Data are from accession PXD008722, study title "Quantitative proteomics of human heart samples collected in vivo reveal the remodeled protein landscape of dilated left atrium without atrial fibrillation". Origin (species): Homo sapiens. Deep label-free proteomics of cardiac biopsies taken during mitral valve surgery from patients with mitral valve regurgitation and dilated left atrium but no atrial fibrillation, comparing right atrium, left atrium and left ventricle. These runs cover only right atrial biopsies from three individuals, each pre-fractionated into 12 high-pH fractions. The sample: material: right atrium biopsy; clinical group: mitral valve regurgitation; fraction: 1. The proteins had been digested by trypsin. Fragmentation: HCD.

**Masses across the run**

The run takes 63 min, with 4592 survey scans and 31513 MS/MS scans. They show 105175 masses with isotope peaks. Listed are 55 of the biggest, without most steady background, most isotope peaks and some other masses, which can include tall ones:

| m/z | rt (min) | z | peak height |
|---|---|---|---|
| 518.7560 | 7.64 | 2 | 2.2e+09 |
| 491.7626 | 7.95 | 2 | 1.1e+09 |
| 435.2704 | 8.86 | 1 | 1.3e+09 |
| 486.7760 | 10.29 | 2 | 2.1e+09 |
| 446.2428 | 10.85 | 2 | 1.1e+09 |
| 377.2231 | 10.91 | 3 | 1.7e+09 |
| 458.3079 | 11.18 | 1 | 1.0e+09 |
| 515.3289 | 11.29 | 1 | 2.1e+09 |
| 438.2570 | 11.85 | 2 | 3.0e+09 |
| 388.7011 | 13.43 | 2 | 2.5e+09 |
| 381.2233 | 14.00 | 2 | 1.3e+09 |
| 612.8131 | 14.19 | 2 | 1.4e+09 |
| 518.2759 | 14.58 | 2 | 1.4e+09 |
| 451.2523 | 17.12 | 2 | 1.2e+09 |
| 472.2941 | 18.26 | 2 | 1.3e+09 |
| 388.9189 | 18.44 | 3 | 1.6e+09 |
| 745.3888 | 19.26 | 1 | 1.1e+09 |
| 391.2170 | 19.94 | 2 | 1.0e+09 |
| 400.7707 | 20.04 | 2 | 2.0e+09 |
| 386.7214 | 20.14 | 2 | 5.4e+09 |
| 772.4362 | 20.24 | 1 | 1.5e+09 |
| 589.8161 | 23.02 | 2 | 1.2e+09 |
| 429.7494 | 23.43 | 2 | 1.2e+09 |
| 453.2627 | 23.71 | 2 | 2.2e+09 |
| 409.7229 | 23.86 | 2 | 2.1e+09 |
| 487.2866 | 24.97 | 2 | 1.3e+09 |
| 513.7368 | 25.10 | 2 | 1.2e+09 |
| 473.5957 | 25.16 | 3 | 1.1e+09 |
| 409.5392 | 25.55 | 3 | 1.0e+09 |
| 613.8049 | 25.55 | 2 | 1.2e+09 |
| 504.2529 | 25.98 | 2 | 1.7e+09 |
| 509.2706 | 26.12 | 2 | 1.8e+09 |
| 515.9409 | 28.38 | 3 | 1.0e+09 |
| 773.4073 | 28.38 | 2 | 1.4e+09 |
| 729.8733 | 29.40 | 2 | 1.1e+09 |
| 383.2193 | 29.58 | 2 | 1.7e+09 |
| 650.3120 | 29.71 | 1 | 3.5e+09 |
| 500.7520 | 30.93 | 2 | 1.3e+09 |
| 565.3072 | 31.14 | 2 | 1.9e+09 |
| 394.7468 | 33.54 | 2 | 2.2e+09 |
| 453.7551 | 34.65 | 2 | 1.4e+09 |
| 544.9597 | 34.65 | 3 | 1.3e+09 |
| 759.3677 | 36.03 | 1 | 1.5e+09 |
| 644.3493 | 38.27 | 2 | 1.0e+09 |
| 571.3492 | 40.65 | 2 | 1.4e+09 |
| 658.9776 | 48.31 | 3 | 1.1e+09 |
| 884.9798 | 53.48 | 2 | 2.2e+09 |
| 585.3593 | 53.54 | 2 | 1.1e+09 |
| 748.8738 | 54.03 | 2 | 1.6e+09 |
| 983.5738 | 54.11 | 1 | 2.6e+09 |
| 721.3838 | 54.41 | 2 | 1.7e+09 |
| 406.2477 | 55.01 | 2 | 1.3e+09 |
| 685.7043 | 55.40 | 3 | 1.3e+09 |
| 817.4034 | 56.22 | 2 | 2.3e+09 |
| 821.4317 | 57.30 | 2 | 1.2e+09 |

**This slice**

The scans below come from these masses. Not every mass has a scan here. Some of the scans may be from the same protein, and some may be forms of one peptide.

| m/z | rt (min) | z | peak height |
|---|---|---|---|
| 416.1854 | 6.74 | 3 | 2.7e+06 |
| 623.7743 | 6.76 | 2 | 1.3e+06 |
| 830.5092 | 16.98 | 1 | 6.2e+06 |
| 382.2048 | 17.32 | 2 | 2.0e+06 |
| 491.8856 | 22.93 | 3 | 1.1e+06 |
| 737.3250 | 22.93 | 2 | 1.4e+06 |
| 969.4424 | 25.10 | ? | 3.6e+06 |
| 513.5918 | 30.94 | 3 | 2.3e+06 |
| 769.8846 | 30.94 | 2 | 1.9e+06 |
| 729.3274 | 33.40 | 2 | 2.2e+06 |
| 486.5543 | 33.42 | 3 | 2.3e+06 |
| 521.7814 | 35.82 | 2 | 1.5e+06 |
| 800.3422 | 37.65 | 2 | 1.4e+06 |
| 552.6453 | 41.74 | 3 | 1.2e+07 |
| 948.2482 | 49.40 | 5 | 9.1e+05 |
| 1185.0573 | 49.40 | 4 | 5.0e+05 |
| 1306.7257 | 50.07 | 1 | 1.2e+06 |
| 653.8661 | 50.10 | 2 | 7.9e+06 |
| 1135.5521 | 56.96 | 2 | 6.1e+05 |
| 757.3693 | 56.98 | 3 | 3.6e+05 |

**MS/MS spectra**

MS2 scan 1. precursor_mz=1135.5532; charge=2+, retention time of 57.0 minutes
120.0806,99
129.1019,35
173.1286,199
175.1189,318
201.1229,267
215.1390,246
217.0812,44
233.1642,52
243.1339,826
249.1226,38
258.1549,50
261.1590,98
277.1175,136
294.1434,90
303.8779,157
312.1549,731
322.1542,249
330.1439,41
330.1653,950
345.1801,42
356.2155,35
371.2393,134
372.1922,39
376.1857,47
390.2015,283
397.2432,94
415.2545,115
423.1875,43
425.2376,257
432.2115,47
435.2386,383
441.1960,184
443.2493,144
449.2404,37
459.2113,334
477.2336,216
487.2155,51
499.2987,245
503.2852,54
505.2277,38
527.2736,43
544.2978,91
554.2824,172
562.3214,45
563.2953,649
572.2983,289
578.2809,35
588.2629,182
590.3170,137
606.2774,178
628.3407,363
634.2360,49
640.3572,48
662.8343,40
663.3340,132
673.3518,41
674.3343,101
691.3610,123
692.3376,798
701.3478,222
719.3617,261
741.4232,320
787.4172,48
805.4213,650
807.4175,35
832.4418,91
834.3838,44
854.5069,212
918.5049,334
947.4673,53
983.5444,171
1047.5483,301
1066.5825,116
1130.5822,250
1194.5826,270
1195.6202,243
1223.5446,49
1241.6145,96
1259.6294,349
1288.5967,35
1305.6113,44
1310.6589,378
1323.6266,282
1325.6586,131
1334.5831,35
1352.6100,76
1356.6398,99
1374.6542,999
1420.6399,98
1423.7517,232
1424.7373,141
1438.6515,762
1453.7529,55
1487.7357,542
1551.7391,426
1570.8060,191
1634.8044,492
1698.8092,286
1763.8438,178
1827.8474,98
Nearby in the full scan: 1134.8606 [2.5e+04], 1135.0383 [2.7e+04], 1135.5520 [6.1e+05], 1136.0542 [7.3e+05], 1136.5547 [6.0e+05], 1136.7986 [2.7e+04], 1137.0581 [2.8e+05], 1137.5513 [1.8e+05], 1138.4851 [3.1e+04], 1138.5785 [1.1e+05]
Leading candidate: IESLEFLDEM(ox)ELLEQLM(ox)R
Chance of being right: 99%
Interpreted peaks: 120.08 (F immonium) | 173.13 (int SL-CO) | 175.12 (y1) | 201.12 (int SL) | 215.14 (a2) | 217.08 (int ES) | 233.16 (int FL-CO) | 243.13 (b2) | 249.12 (int EF-CO) | 258.15 (y2-CH4SO) | 261.16 (int FL) | 277.12 (int EF) | 312.15 (b3-H2O) | 322.15 (y2) | 330.17 (b3) | 356.22 (int ELL) | 371.24 (y3-CH4SO) | 372.19 (int LEF-H2O) | 376.19 (int FLD) | 390.20 (int LEF) | 415.25 (a4) | 425.24 (b4-H2O) | 435.24 (y3) | 443.25 (b4) | 459.21 (int ESLE) | 477.23 (int SLEF) | 499.30 (y4-CH4SO) | 503.29 (int LEFL) | 505.23 (int EFLD) | 554.28 (b5-H2O) | 563.30 (y4) | 628.34 (y5-CH4SO) | 674.33 (y5-H2O) | 691.36 (a6) | 692.34 (y5) | 701.35 (b6-H2O) | 719.36 (b6) | 741.42 (y6-CH4SO) | 787.42 (y6-H2O) | 805.42 (y6) | 832.44 (b7) | 854.51 (y7-CH4SO) | 918.50 (y7) | 947.47 (b8) | 983.54 (y8-CH4SO) | 1047.55 (y8) | 1130.58 (y9-CH4SO) | 1194.58 (y9) | 1223.54 (b10) | 1259.63 (y10-CH4SO) | 1288.60 (b11-CH4SO) | 1305.61 (y10-H2O) | 1323.63 (y10) | 1334.58 (b11-H2O) | 1374.65 (y11-CH4SO) | 1420.64 (y11-H2O) | 1438.65 (y11) | 1487.74 (y12-CH4SO) | 1551.74 (y12) | 1634.80 (y13-CH4SO) | 1698.81 (y13) | 1763.84 (y14-CH4SO) | 1827.85 (y14)

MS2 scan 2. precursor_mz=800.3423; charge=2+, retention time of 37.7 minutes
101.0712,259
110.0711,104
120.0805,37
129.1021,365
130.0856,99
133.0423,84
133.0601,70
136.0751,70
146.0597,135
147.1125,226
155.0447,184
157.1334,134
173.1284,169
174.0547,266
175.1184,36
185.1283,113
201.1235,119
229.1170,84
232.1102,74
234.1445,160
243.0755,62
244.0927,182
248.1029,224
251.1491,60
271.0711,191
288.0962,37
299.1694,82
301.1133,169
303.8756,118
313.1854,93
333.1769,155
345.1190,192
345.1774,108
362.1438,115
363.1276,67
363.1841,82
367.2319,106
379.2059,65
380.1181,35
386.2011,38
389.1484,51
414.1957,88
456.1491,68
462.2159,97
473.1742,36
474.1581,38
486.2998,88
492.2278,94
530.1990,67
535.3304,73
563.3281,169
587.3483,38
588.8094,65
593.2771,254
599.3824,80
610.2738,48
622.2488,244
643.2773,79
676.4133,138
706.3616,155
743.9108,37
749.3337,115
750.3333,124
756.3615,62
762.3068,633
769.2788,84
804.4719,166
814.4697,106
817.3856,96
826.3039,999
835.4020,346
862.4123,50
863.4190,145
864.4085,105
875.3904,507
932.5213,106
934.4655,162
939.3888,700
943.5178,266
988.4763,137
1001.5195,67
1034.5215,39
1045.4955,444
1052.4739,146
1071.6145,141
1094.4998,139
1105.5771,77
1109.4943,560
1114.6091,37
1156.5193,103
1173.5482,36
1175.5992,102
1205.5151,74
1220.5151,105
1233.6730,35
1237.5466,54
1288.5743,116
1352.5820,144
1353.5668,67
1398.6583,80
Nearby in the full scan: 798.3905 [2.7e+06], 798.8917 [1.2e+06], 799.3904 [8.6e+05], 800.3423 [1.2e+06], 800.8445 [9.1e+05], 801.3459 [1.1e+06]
Leading candidate: GW(kyn)DQGLLGM(ox)C(cam)EGEK
Chance of being right: 90%
Interpreted peaks: 101.07 (Q immonium) | 129.10 (y1-H2O) | 130.09 (y1-NH3) | 133.04 (C(cam) immonium) | 147.11 (y1) | 248.10 (b2) | 299.17 (int QGL) | 301.11 (int DQG) | 333.18 (y3) | 345.12 (b3-H2O) | 363.13 (b3) | 414.20 (int DQGL) | 462.22 (y4) | 473.17 (b4-H2O) | 474.16 (b4-NH3) | 530.20 (b5-H2O) | 610.27 (y11-H2O 2+) | 622.25 (y5) | 643.28 (b6-H2O) | 756.36 (b7-H2O) | 762.31 (y7-CH4SO) | 769.28 (y6) | 826.30 (y7) | 875.39 (y8-CH4SO) | 939.39 (y8) | 988.48 (y9-CH4SO) | 1045.50 (y10-CH4SO) | 1052.47 (y9) | 1109.49 (y10) | 1173.55 (y11-CH4SO) | 1220.52 (y11-NH3) | 1237.55 (y11) | 1288.57 (y12-CH4SO) | 1352.58 (y12)

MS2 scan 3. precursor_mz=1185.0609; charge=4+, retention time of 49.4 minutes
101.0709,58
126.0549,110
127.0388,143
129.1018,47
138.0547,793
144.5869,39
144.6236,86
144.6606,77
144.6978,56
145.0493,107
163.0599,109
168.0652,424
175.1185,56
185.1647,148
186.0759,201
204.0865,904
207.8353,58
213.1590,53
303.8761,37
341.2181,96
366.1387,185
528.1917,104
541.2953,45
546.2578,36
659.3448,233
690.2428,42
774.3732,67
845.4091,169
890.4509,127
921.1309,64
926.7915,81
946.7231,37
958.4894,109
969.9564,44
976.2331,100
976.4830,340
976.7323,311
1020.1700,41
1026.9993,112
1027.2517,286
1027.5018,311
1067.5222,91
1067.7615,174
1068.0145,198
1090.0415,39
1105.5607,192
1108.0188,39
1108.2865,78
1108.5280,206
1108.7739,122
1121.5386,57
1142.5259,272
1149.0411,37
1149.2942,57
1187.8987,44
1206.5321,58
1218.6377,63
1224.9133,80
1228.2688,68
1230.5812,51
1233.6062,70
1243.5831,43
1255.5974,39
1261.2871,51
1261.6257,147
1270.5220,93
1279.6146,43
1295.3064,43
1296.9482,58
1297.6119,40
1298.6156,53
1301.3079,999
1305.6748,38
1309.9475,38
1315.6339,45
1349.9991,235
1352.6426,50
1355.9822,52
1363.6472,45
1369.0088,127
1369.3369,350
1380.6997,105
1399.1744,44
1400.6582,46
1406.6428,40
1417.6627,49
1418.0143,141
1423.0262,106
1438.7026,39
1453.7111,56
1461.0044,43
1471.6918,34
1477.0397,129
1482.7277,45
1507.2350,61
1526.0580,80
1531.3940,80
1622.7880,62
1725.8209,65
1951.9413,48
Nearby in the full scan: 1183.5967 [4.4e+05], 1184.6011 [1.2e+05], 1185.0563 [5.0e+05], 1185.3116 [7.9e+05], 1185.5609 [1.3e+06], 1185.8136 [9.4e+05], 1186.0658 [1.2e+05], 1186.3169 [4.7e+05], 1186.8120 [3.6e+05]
Leading candidate: LVQAEYWHDPIKEDVYRN(HexNAc2Hex3Fuc1)HSIFLADINQER
Chance of being right: 90%
Interpreted peaks: 101.07 (Q immonium) | 138.05 (HexNAc fragment oxonium) | 168.07 (HexNAc-2H2O oxonium) | 175.12 (y1) | 185.16 (a2) | 186.08 (HexNAc-H2O oxonium) | 204.09 (HexNAc oxonium) | 213.16 (b2) | 341.22 (b3) | 366.14 (HexHexNAc oxonium) | 528.19 (Hex2HexNAc oxonium) | 541.30 (b5) | 546.26 (y4) | 659.34 (y5) | 774.37 (y6) | 845.41 (y7) | 890.45 (b7) | 958.49 (y8) | 976.23 (Y1 4+) | 976.48 (Y1 4+ 13C) | 976.73 (Y1 4+ 13C2) | 1027.00 (Y2 4+) | 1027.25 (Y2 4+ 13C) | 1027.50 (b8) | 1067.52 (Y3 4+) | 1105.56 (y9) | 1108.02 (Y4 4+) | 1142.53 (b9) | 1218.64 (y10) | 1233.61 (Y0 3+) | 1301.31 (Y1 3+) | 1305.67 (y11) | 1350.00 (Y1+Fuc 3+) | 1352.64 (b11) | 1369.01 (Y2 3+) | 1369.34 (Y2 3+ 13C) | 1423.03 (Y3 3+) | 1477.04 (Y4 3+)

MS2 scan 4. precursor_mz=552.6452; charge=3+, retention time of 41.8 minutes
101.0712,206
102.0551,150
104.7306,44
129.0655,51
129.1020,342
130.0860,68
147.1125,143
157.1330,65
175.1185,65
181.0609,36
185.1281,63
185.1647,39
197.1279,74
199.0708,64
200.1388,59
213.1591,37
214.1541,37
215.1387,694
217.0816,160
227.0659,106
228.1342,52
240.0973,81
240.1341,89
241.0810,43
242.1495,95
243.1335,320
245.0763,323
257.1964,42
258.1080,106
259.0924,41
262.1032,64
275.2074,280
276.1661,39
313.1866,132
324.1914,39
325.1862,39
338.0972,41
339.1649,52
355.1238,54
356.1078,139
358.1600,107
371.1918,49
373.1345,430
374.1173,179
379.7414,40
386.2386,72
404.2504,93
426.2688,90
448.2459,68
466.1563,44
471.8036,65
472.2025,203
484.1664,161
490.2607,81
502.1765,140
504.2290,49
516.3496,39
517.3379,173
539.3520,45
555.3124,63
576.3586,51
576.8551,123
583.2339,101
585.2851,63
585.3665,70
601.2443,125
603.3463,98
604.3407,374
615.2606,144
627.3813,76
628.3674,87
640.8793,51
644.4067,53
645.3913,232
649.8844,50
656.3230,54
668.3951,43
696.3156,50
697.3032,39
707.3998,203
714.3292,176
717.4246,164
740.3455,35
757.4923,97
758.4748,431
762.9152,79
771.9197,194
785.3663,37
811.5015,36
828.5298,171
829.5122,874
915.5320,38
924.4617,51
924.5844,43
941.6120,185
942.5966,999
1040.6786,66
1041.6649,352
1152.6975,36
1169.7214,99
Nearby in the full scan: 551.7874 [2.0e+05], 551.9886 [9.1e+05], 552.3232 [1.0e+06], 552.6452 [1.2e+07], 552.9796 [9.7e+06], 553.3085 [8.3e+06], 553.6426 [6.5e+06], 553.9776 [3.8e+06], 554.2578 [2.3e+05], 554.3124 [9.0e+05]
Leading candidate: unidentified

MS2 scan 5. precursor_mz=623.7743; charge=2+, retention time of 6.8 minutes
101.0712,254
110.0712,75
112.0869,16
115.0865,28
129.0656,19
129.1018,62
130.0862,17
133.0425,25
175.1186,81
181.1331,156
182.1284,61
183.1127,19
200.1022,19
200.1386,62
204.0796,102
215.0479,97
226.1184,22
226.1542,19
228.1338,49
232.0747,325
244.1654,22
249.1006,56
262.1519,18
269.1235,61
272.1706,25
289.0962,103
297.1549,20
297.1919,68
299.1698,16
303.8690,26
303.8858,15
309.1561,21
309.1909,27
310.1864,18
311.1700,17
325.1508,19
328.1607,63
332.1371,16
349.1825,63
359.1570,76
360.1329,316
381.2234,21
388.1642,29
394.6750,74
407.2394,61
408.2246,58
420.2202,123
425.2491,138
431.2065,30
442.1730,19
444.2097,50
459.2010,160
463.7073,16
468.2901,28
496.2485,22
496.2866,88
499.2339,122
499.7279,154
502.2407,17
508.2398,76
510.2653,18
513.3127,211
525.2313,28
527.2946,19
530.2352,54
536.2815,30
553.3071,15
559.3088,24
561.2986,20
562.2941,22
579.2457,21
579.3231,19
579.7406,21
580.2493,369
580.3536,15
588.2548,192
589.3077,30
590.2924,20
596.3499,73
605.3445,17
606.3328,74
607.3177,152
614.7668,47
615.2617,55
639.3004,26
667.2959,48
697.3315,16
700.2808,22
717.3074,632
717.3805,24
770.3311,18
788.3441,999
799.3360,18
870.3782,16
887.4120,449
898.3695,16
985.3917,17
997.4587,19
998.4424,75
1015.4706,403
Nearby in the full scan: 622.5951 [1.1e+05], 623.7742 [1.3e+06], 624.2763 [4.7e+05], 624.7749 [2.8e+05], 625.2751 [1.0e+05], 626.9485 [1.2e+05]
Leading candidate: AC(cam)QVAHC(cam)ASSR
Chance of being right: 99%
Interpreted peaks: 101.07 (Q immonium) | 110.07 (H immonium) | 112.09 (R-NH3 immonium) | 133.04 (C(cam) immonium) | 175.12 (y1) | 200.14 (int QV-CO) | 204.08 (a2) | 228.13 (int QV) | 232.07 (b2) | 262.15 (y2) | 289.10 (int C(cam)Q) | 299.17 (int QVA) | 332.14 (a3) | 349.18 (y3) | 359.16 (y6 2+) | 360.13 (b3) | 388.16 (int C(cam)QV) | 394.68 (y7 2+) | 420.22 (y4) | 431.21 (a4) | 442.17 (b4-NH3) | 444.21 (y8 2+) | 459.20 (b4) | 499.23 (y9-H2O 2+) | 499.73 (y9-NH3 2+) | 502.24 (a5) | 508.24 (y9 2+) | 530.24 (b5) | 579.25 (y10-H2O 2+) | 579.74 (y10-NH3 2+) | 580.25 (y5) | 588.25 (y10 2+) | 614.77 (prec-H2O 2+) | 615.26 (prec-NH3 2+) | 639.30 (a6) | 667.30 (b6) | 700.28 (y6-NH3) | 717.31 (y6) | 770.33 (y7-H2O) | 788.34 (y7) | 870.38 (y8-NH3) | 887.41 (y8) | 898.37 (b8) | 985.39 (b9) | 997.46 (y9-H2O) | 998.44 (y9-NH3) | 1015.47 (y9)

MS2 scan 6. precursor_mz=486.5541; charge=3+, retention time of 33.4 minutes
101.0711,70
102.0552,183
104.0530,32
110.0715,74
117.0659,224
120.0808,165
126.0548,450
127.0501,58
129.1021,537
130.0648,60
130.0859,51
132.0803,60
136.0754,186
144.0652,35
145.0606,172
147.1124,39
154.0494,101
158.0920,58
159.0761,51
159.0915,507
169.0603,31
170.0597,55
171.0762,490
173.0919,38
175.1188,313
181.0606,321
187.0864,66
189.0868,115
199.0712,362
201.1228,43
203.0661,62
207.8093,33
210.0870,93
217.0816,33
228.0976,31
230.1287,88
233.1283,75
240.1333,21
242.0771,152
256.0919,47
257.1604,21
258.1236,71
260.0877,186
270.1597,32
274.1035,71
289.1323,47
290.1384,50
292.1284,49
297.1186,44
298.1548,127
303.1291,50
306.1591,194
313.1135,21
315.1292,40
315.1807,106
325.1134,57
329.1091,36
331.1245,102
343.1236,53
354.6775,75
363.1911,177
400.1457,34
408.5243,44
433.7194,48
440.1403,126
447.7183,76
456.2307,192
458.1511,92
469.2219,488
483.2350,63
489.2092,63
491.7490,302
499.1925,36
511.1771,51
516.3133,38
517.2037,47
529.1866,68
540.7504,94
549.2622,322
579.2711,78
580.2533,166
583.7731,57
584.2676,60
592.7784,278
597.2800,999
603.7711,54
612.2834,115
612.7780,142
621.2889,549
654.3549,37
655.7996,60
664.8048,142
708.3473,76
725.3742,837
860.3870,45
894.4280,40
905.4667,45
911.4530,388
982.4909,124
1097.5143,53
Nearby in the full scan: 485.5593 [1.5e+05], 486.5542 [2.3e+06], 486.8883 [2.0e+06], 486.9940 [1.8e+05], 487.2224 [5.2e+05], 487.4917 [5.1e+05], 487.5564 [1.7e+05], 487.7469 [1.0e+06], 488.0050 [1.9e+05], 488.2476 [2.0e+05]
Leading candidate: ESGSDAWKQYMR
Chance of being right: 99%
Interpreted peaks: 101.07 (Q immonium) | 102.06 (a1) | 104.05 (M immonium) | 117.07 (int SG-CO) | 127.05 (int SG-H2O) | 136.08 (Y immonium) | 145.06 (int SG) | 158.09 (y1-NH3) | 159.09 (W immonium) | 175.12 (y1) | 189.09 (a2) | 199.07 (b2-H2O) | 203.07 (int SD) | 217.08 (b2) | 230.13 (int AW-CO) | 242.08 (int GSD-H2O) | 256.09 (b3-H2O) | 257.16 (int KQ) | 258.12 (int AW) | 260.09 (int GSD) | 274.10 (b3) | 289.13 (y2-NH3) | 292.13 (int QY) | 306.16 (y2) | 315.18 (int WK) | 331.12 (int GSDA) | 343.12 (b4-H2O) | 354.68 (y5-NH3 2+) | 363.19 (y5 2+) | 447.72 (y6-NH3 2+) | 456.23 (y6 2+) | 458.15 (b5-H2O) | 469.22 (y3) | 483.24 (y7-NH3 2+) | 491.75 (y7 2+) | 529.19 (b6-H2O) | 540.75 (y8-NH3 2+) | 549.26 (y8 2+) | 579.27 (y4-H2O) | 580.25 (y4-NH3) | 583.77 (y9-H2O 2+) | 584.27 (y9-NH3 2+) | 592.78 (y9 2+) | 597.28 (y4) | 612.28 (y10-H2O 2+) | 612.78 (y10-NH3 2+) | 621.29 (y10 2+) | 655.80 (y11-H2O 2+) | 664.80 (y11 2+) | 708.35 (y5-NH3) | 725.37 (y5) | 894.43 (y6-NH3) | 911.45 (y6) | 982.49 (y7) | 1097.51 (y8)

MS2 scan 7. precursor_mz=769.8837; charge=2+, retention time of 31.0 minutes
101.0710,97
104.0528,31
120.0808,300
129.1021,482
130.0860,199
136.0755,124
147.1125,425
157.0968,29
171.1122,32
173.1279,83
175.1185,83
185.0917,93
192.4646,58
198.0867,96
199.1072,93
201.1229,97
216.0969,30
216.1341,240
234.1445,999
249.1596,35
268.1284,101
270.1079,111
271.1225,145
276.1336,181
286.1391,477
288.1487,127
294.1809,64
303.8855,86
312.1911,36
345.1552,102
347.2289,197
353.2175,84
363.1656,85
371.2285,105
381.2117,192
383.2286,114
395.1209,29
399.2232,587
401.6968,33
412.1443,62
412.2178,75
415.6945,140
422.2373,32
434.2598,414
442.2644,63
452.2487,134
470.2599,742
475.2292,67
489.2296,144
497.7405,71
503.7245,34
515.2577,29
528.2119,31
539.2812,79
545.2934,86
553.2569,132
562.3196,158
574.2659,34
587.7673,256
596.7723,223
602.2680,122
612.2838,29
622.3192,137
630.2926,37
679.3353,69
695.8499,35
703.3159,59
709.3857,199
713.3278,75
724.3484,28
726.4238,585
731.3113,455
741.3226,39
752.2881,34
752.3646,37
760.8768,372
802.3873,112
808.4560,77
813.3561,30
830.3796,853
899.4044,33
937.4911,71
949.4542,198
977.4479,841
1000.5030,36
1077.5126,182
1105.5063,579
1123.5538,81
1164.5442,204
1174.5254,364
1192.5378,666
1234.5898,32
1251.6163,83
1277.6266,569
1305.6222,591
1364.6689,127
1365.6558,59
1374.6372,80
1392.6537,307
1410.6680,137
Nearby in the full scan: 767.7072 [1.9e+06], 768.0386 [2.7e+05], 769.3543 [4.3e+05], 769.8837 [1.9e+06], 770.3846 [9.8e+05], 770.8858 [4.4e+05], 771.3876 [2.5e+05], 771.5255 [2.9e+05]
Leading candidate: MRQGEEVFQSLSK
Chance of being right: 99%
Interpreted peaks: 101.07 (Q immonium) | 104.05 (M immonium) | 120.08 (F immonium) | 129.10 (y1-H2O) | 130.09 (y1-NH3) | 147.11 (y1) | 173.13 (int SL-CO) | 198.09 (int QS-H2O) | 201.12 (int SL) | 216.10 (int QS) | 216.13 (y2-H2O) | 234.14 (y2) | 271.12 (b2-NH3) | 276.13 (int FQ) | 288.15 (b2) | 345.16 (int FQS-H2O) | 347.23 (y3) | 363.17 (int FQS) | 415.69 (b7 2+) | 434.26 (y4) | 489.23 (b8 2+) | 545.29 (y5-NH3) | 553.26 (b9 2+) | 562.32 (y5) | 587.77 (b10-H2O 2+) | 596.77 (b10 2+) | 602.27 (b5) | 695.85 (y12-NH3 2+) | 703.32 (a6) | 709.39 (y6) | 731.31 (b6) | 760.88 (prec-H2O 2+) | 802.39 (a7) | 808.46 (y7) | 813.36 (b7-NH3) | 830.38 (b7) | 937.49 (y8) | 949.45 (a8) | 977.45 (b8) | 1077.51 (a9) | 1105.51 (b9) | 1123.55 (y10) | 1164.54 (a10) | 1174.53 (b10-H2O) | 1192.54 (b10) | 1234.59 (y11-NH3) | 1251.62 (y11) | 1277.63 (a11) | 1305.62 (b11) | 1374.64 (b12-H2O) | 1392.65 (b12)

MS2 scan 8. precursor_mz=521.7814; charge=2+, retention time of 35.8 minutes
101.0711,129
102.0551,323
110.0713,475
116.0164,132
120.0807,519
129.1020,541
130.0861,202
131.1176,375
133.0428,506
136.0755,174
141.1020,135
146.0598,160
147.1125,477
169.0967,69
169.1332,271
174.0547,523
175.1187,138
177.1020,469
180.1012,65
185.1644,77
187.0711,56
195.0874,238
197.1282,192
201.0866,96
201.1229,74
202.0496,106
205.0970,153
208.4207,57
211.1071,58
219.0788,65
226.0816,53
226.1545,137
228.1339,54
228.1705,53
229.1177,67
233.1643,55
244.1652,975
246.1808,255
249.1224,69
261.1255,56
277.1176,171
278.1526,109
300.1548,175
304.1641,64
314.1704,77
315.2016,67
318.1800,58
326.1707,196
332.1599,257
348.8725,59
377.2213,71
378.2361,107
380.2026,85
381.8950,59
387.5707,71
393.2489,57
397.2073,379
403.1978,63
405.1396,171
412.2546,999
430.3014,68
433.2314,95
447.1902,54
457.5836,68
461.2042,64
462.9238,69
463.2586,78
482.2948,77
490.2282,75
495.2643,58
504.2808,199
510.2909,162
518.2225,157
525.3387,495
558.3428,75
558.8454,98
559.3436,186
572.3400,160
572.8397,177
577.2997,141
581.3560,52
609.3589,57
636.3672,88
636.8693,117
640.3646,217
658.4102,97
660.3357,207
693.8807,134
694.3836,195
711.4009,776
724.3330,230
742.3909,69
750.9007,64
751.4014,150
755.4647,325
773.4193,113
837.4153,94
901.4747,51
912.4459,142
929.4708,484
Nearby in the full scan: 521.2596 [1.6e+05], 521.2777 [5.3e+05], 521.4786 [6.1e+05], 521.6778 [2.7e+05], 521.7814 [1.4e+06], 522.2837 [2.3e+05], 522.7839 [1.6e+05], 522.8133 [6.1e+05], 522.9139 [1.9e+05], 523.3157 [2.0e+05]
Leading candidate: IW(diox)ADIPAPK
Chance of being right: 90%
Interpreted peaks: 129.10 (y1-H2O) | 130.09 (y1-NH3) | 147.11 (y1) | 226.15 (y2-H2O) | 244.17 (y2) | 300.15 (int ADI) | 304.16 (a2) | 315.20 (y3) | 326.17 (int DIP) | 332.16 (b2) | 397.21 (int ADIP) | 403.20 (b3) | 405.14 (int W(diox)AD) | 412.25 (y4) | 490.23 (a4) | 518.22 (b4) | 525.34 (y5) | 640.36 (y6) | 711.40 (y7) | 912.45 (y8-NH3) | 929.47 (y8)

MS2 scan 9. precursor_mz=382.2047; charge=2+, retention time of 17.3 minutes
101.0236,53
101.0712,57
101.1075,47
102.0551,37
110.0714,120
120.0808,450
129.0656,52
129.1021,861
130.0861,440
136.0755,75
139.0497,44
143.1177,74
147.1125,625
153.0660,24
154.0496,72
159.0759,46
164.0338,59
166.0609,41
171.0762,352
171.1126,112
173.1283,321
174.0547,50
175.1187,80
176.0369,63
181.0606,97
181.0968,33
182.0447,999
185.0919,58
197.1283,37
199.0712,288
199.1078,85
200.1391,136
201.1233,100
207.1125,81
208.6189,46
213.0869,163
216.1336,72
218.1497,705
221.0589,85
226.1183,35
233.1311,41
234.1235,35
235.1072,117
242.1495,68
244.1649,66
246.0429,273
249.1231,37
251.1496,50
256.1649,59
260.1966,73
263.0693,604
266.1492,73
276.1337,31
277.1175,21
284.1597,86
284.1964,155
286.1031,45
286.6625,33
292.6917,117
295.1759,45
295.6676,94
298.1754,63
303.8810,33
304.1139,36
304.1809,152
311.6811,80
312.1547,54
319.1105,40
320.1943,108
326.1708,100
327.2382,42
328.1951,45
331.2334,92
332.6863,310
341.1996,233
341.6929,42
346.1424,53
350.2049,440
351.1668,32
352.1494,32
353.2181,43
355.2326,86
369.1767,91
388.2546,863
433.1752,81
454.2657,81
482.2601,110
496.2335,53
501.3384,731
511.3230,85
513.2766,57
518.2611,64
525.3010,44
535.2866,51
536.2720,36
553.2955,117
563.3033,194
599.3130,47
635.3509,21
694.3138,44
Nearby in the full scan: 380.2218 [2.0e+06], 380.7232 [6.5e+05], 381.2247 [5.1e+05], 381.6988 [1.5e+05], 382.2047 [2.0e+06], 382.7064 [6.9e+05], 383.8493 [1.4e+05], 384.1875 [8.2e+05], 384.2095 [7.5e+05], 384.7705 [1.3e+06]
Leading candidate: DM(ox)IGIAK
Chance of being right: 99%
Interpreted peaks: 101.11 (K immonium) | 129.10 (y1-H2O) | 130.09 (y1-NH3) | 147.11 (y1) | 199.07 (b2-CH4SO) | 200.14 (y2-H2O) | 201.12 (y2-NH3) | 218.15 (y2) | 242.15 (int GIA) | 263.07 (b2) | 284.20 (int IGI) | 312.15 (b3-CH4SO) | 331.23 (y3) | 350.20 (prec-CH4SO 2+) | 355.23 (int IGIA) | 369.18 (b4-CH4SO) | 388.25 (y4) | 433.18 (b4) | 482.26 (b5-CH4SO) | 501.34 (y5) | 553.30 (b6-CH4SO)

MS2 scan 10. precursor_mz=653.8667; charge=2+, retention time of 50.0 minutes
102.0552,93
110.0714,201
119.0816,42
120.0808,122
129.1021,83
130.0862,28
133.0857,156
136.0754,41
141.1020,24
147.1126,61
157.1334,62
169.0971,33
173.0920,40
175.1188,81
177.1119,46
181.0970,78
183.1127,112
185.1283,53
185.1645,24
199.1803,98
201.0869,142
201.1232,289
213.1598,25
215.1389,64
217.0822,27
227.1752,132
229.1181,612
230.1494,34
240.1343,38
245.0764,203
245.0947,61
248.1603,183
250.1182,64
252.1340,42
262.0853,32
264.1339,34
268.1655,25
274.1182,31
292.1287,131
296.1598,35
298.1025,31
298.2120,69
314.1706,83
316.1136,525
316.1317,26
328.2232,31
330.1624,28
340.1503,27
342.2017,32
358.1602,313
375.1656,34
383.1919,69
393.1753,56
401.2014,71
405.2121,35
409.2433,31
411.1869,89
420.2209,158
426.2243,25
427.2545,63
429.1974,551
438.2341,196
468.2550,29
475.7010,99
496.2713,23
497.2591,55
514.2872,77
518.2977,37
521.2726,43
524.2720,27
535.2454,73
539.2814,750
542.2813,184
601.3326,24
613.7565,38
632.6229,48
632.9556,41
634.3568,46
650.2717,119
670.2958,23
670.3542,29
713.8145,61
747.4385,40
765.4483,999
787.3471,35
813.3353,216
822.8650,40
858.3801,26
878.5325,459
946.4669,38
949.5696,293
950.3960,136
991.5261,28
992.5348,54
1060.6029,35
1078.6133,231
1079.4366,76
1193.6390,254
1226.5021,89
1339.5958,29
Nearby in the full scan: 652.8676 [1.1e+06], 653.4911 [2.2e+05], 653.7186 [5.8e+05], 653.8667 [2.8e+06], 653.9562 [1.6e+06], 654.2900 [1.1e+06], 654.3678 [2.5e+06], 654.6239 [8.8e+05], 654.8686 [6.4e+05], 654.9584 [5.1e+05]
Leading candidate: IDEAILITW(kyn)TK
Chance of being right: 90%
Interpreted peaks: 102.06 (E immonium) | 129.10 (y1-H2O) | 130.09 (y1-NH3) | 147.11 (y1) | 157.13 (int AI-CO) | 173.09 (int EA-CO) | 185.13 (int AI) | 199.18 (int IL-CO) | 201.09 (int EA) | 201.12 (a2) | 215.14 (int IT) | 217.08 (int DE-CO) | 227.18 (int IL) | 229.12 (b2) | 230.15 (y2-H2O) | 245.08 (int DE) | 248.16 (y2) | 264.13 (int TW(kyn)-CO) | 274.12 (int TW(kyn)-H2O) | 292.13 (int TW(kyn)) | 296.16 (int EAI-H2O) | 298.10 (int DEA-H2O) | 298.21 (int AIL) | 314.17 (int EAI) | 316.11 (int DEA) | 328.22 (int LIT) | 330.16 (a3) | 340.15 (b3-H2O) | 358.16 (b3) | 375.17 (int TW(kyn)T-H2O) | 393.18 (int TW(kyn)T) | 401.20 (a4) | 405.21 (int ITW(kyn)) | 411.19 (b4-H2O) | 420.22 (y3-H2O) | 427.25 (int EAIL) | 429.20 (b4) | 438.23 (y3) | 514.29 (a5) | 518.30 (int LITW(kyn)) | 521.27 (y4-H2O) | 524.27 (b5-H2O) | 539.28 (y4) | 542.28 (b5) | 634.36 (y5-H2O) | 747.44 (y6-H2O) | 765.45 (y6) | 878.53 (y7) | 949.57 (y8) | 1060.60 (y9-H2O) | 1078.61 (y9) | 1193.64 (y10)

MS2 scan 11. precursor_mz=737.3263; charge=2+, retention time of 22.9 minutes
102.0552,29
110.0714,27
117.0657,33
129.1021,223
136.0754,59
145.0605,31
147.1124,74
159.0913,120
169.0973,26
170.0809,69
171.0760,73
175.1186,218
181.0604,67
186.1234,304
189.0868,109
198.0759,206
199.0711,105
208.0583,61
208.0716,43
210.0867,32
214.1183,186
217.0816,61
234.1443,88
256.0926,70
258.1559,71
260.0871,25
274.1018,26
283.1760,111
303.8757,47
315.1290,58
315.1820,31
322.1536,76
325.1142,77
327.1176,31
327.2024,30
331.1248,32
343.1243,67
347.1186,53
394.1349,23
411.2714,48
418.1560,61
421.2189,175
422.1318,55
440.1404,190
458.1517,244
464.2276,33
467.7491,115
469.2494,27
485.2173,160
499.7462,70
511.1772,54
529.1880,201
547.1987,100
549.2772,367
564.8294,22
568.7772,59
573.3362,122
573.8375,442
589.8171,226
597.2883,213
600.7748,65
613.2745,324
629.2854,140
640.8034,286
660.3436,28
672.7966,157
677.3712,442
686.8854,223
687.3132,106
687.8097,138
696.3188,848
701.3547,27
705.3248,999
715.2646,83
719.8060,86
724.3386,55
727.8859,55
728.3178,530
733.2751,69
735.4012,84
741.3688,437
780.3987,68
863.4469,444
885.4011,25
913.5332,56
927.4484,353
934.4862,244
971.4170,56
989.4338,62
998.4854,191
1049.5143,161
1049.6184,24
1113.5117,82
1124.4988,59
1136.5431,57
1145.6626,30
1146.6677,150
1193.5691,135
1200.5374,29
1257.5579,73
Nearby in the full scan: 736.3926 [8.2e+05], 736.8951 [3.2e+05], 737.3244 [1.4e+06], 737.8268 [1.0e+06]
Relative to scan 6, the neutral mass is about 16.00 Da heavier. Shared peaks include scan 6's b2, b3 and y1. Shifted by that mass: scan 6's y2 to 322.15, y3 to 485.22, y4 to 613.27, y5 to 741.37, y6 to 927.45.
Leading candidate: ESGSDAWKQYM(ox)R
Chance of being right: 99%
Interpreted peaks: 102.06 (a1) | 136.08 (Y immonium) | 159.09 (W immonium) | 175.12 (y1) | 189.09 (a2) | 199.07 (b2-H2O) | 217.08 (b2) | 256.09 (b3-H2O) | 258.16 (y2-CH4SO) | 260.09 (int GSD) | 274.10 (b3) | 322.15 (y2) | 331.12 (int GSDA) | 343.12 (b4-H2O) | 347.12 (int SGSD) | 421.22 (y3-CH4SO) | 458.15 (b5-H2O) | 464.23 (y6 2+) | 467.75 (y7-CH4SO 2+) | 485.22 (y3) | 499.75 (y7 2+) | 529.19 (b6-H2O) | 547.20 (b6) | 549.28 (y4-CH4SO) | 568.78 (y9-CH4SO 2+) | 597.29 (y10-CH4SO 2+) | 600.77 (y9 2+) | 613.27 (y4) | 629.29 (y10 2+) | 640.80 (y11-CH4SO 2+) | 672.80 (y11 2+) | 677.37 (y5-CH4SO) | 705.32 (prec-CH4SO 2+) | 715.26 (b7-H2O) | 724.34 (y5-NH3) | 728.32 (prec-H2O 2+) | 733.28 (b7) | 741.37 (y5) | 863.45 (y6-CH4SO) | 927.45 (y6) | 934.49 (y7-CH4SO) | 971.42 (b9-H2O) | 989.43 (b9) | 998.49 (y7) | 1049.51 (y8-CH4SO) | 1113.51 (y8) | 1136.54 (y9-CH4SO) | 1193.57 (y10-CH4SO) | 1200.54 (y9) | 1257.56 (y10)

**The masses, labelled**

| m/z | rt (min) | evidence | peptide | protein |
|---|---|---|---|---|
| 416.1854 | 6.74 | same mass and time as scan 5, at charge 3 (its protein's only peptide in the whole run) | AC(cam)QVAHC(cam)ASSR | CREBBP (rests on one peptide) |
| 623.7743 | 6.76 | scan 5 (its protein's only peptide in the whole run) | AC(cam)QVAHC(cam)ASSR | CREBBP (rests on one peptide) |
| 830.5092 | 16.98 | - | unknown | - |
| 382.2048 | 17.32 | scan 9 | DM(ox)IGIAK | DDX42 |
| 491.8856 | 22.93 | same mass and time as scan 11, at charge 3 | ESGSDAWKQYM(ox)R | ALDH7A1 |
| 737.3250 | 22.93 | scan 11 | ESGSDAWKQYM(ox)R | ALDH7A1 |
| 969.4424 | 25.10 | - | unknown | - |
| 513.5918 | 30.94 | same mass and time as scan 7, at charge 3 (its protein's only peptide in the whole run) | MRQGEEVFQSLSK | GCN1 (rests on one peptide) |
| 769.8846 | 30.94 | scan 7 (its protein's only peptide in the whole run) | MRQGEEVFQSLSK | GCN1 (rests on one peptide) |
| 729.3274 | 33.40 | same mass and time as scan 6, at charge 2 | ESGSDAWKQYMR | ALDH7A1 |
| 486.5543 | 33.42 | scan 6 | ESGSDAWKQYMR | ALDH7A1 |
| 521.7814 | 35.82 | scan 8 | IW(diox)ADIPAPK | ALDH7A1 |
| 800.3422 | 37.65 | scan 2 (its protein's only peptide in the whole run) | GW(kyn)DQGLLGM(ox)C(cam)EGEK | FKBP2 (rests on one peptide) |
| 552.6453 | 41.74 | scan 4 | unknown | - |
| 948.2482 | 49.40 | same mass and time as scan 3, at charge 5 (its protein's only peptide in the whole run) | LVQAEYWHDPIKEDVYRN(HexNAc2Hex3Fuc1)HSIFLADINQER | PPT1 (rests on one peptide) |
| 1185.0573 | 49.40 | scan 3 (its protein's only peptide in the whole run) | LVQAEYWHDPIKEDVYRN(HexNAc2Hex3Fuc1)HSIFLADINQER | PPT1 (rests on one peptide) |
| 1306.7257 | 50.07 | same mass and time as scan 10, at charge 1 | IDEAILITW(kyn)TK | HK1 |
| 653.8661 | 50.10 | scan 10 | IDEAILITW(kyn)TK | HK1 |
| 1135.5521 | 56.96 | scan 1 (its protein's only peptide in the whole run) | IESLEFLDEM(ox)ELLEQLM(ox)R | LCMT1 (rests on one peptide) |
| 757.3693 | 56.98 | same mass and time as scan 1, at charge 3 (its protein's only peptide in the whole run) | IESLEFLDEM(ox)ELLEQLM(ox)R | LCMT1 (rests on one peptide) |

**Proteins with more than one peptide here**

- Scans 6, 8 and 11: 2 peptides of Alpha-aminoadipic semialdehyde dehydrogenase (ALDH7A1, P49419). These scans cover residues 101-109 and 507-518 of its 539 residues.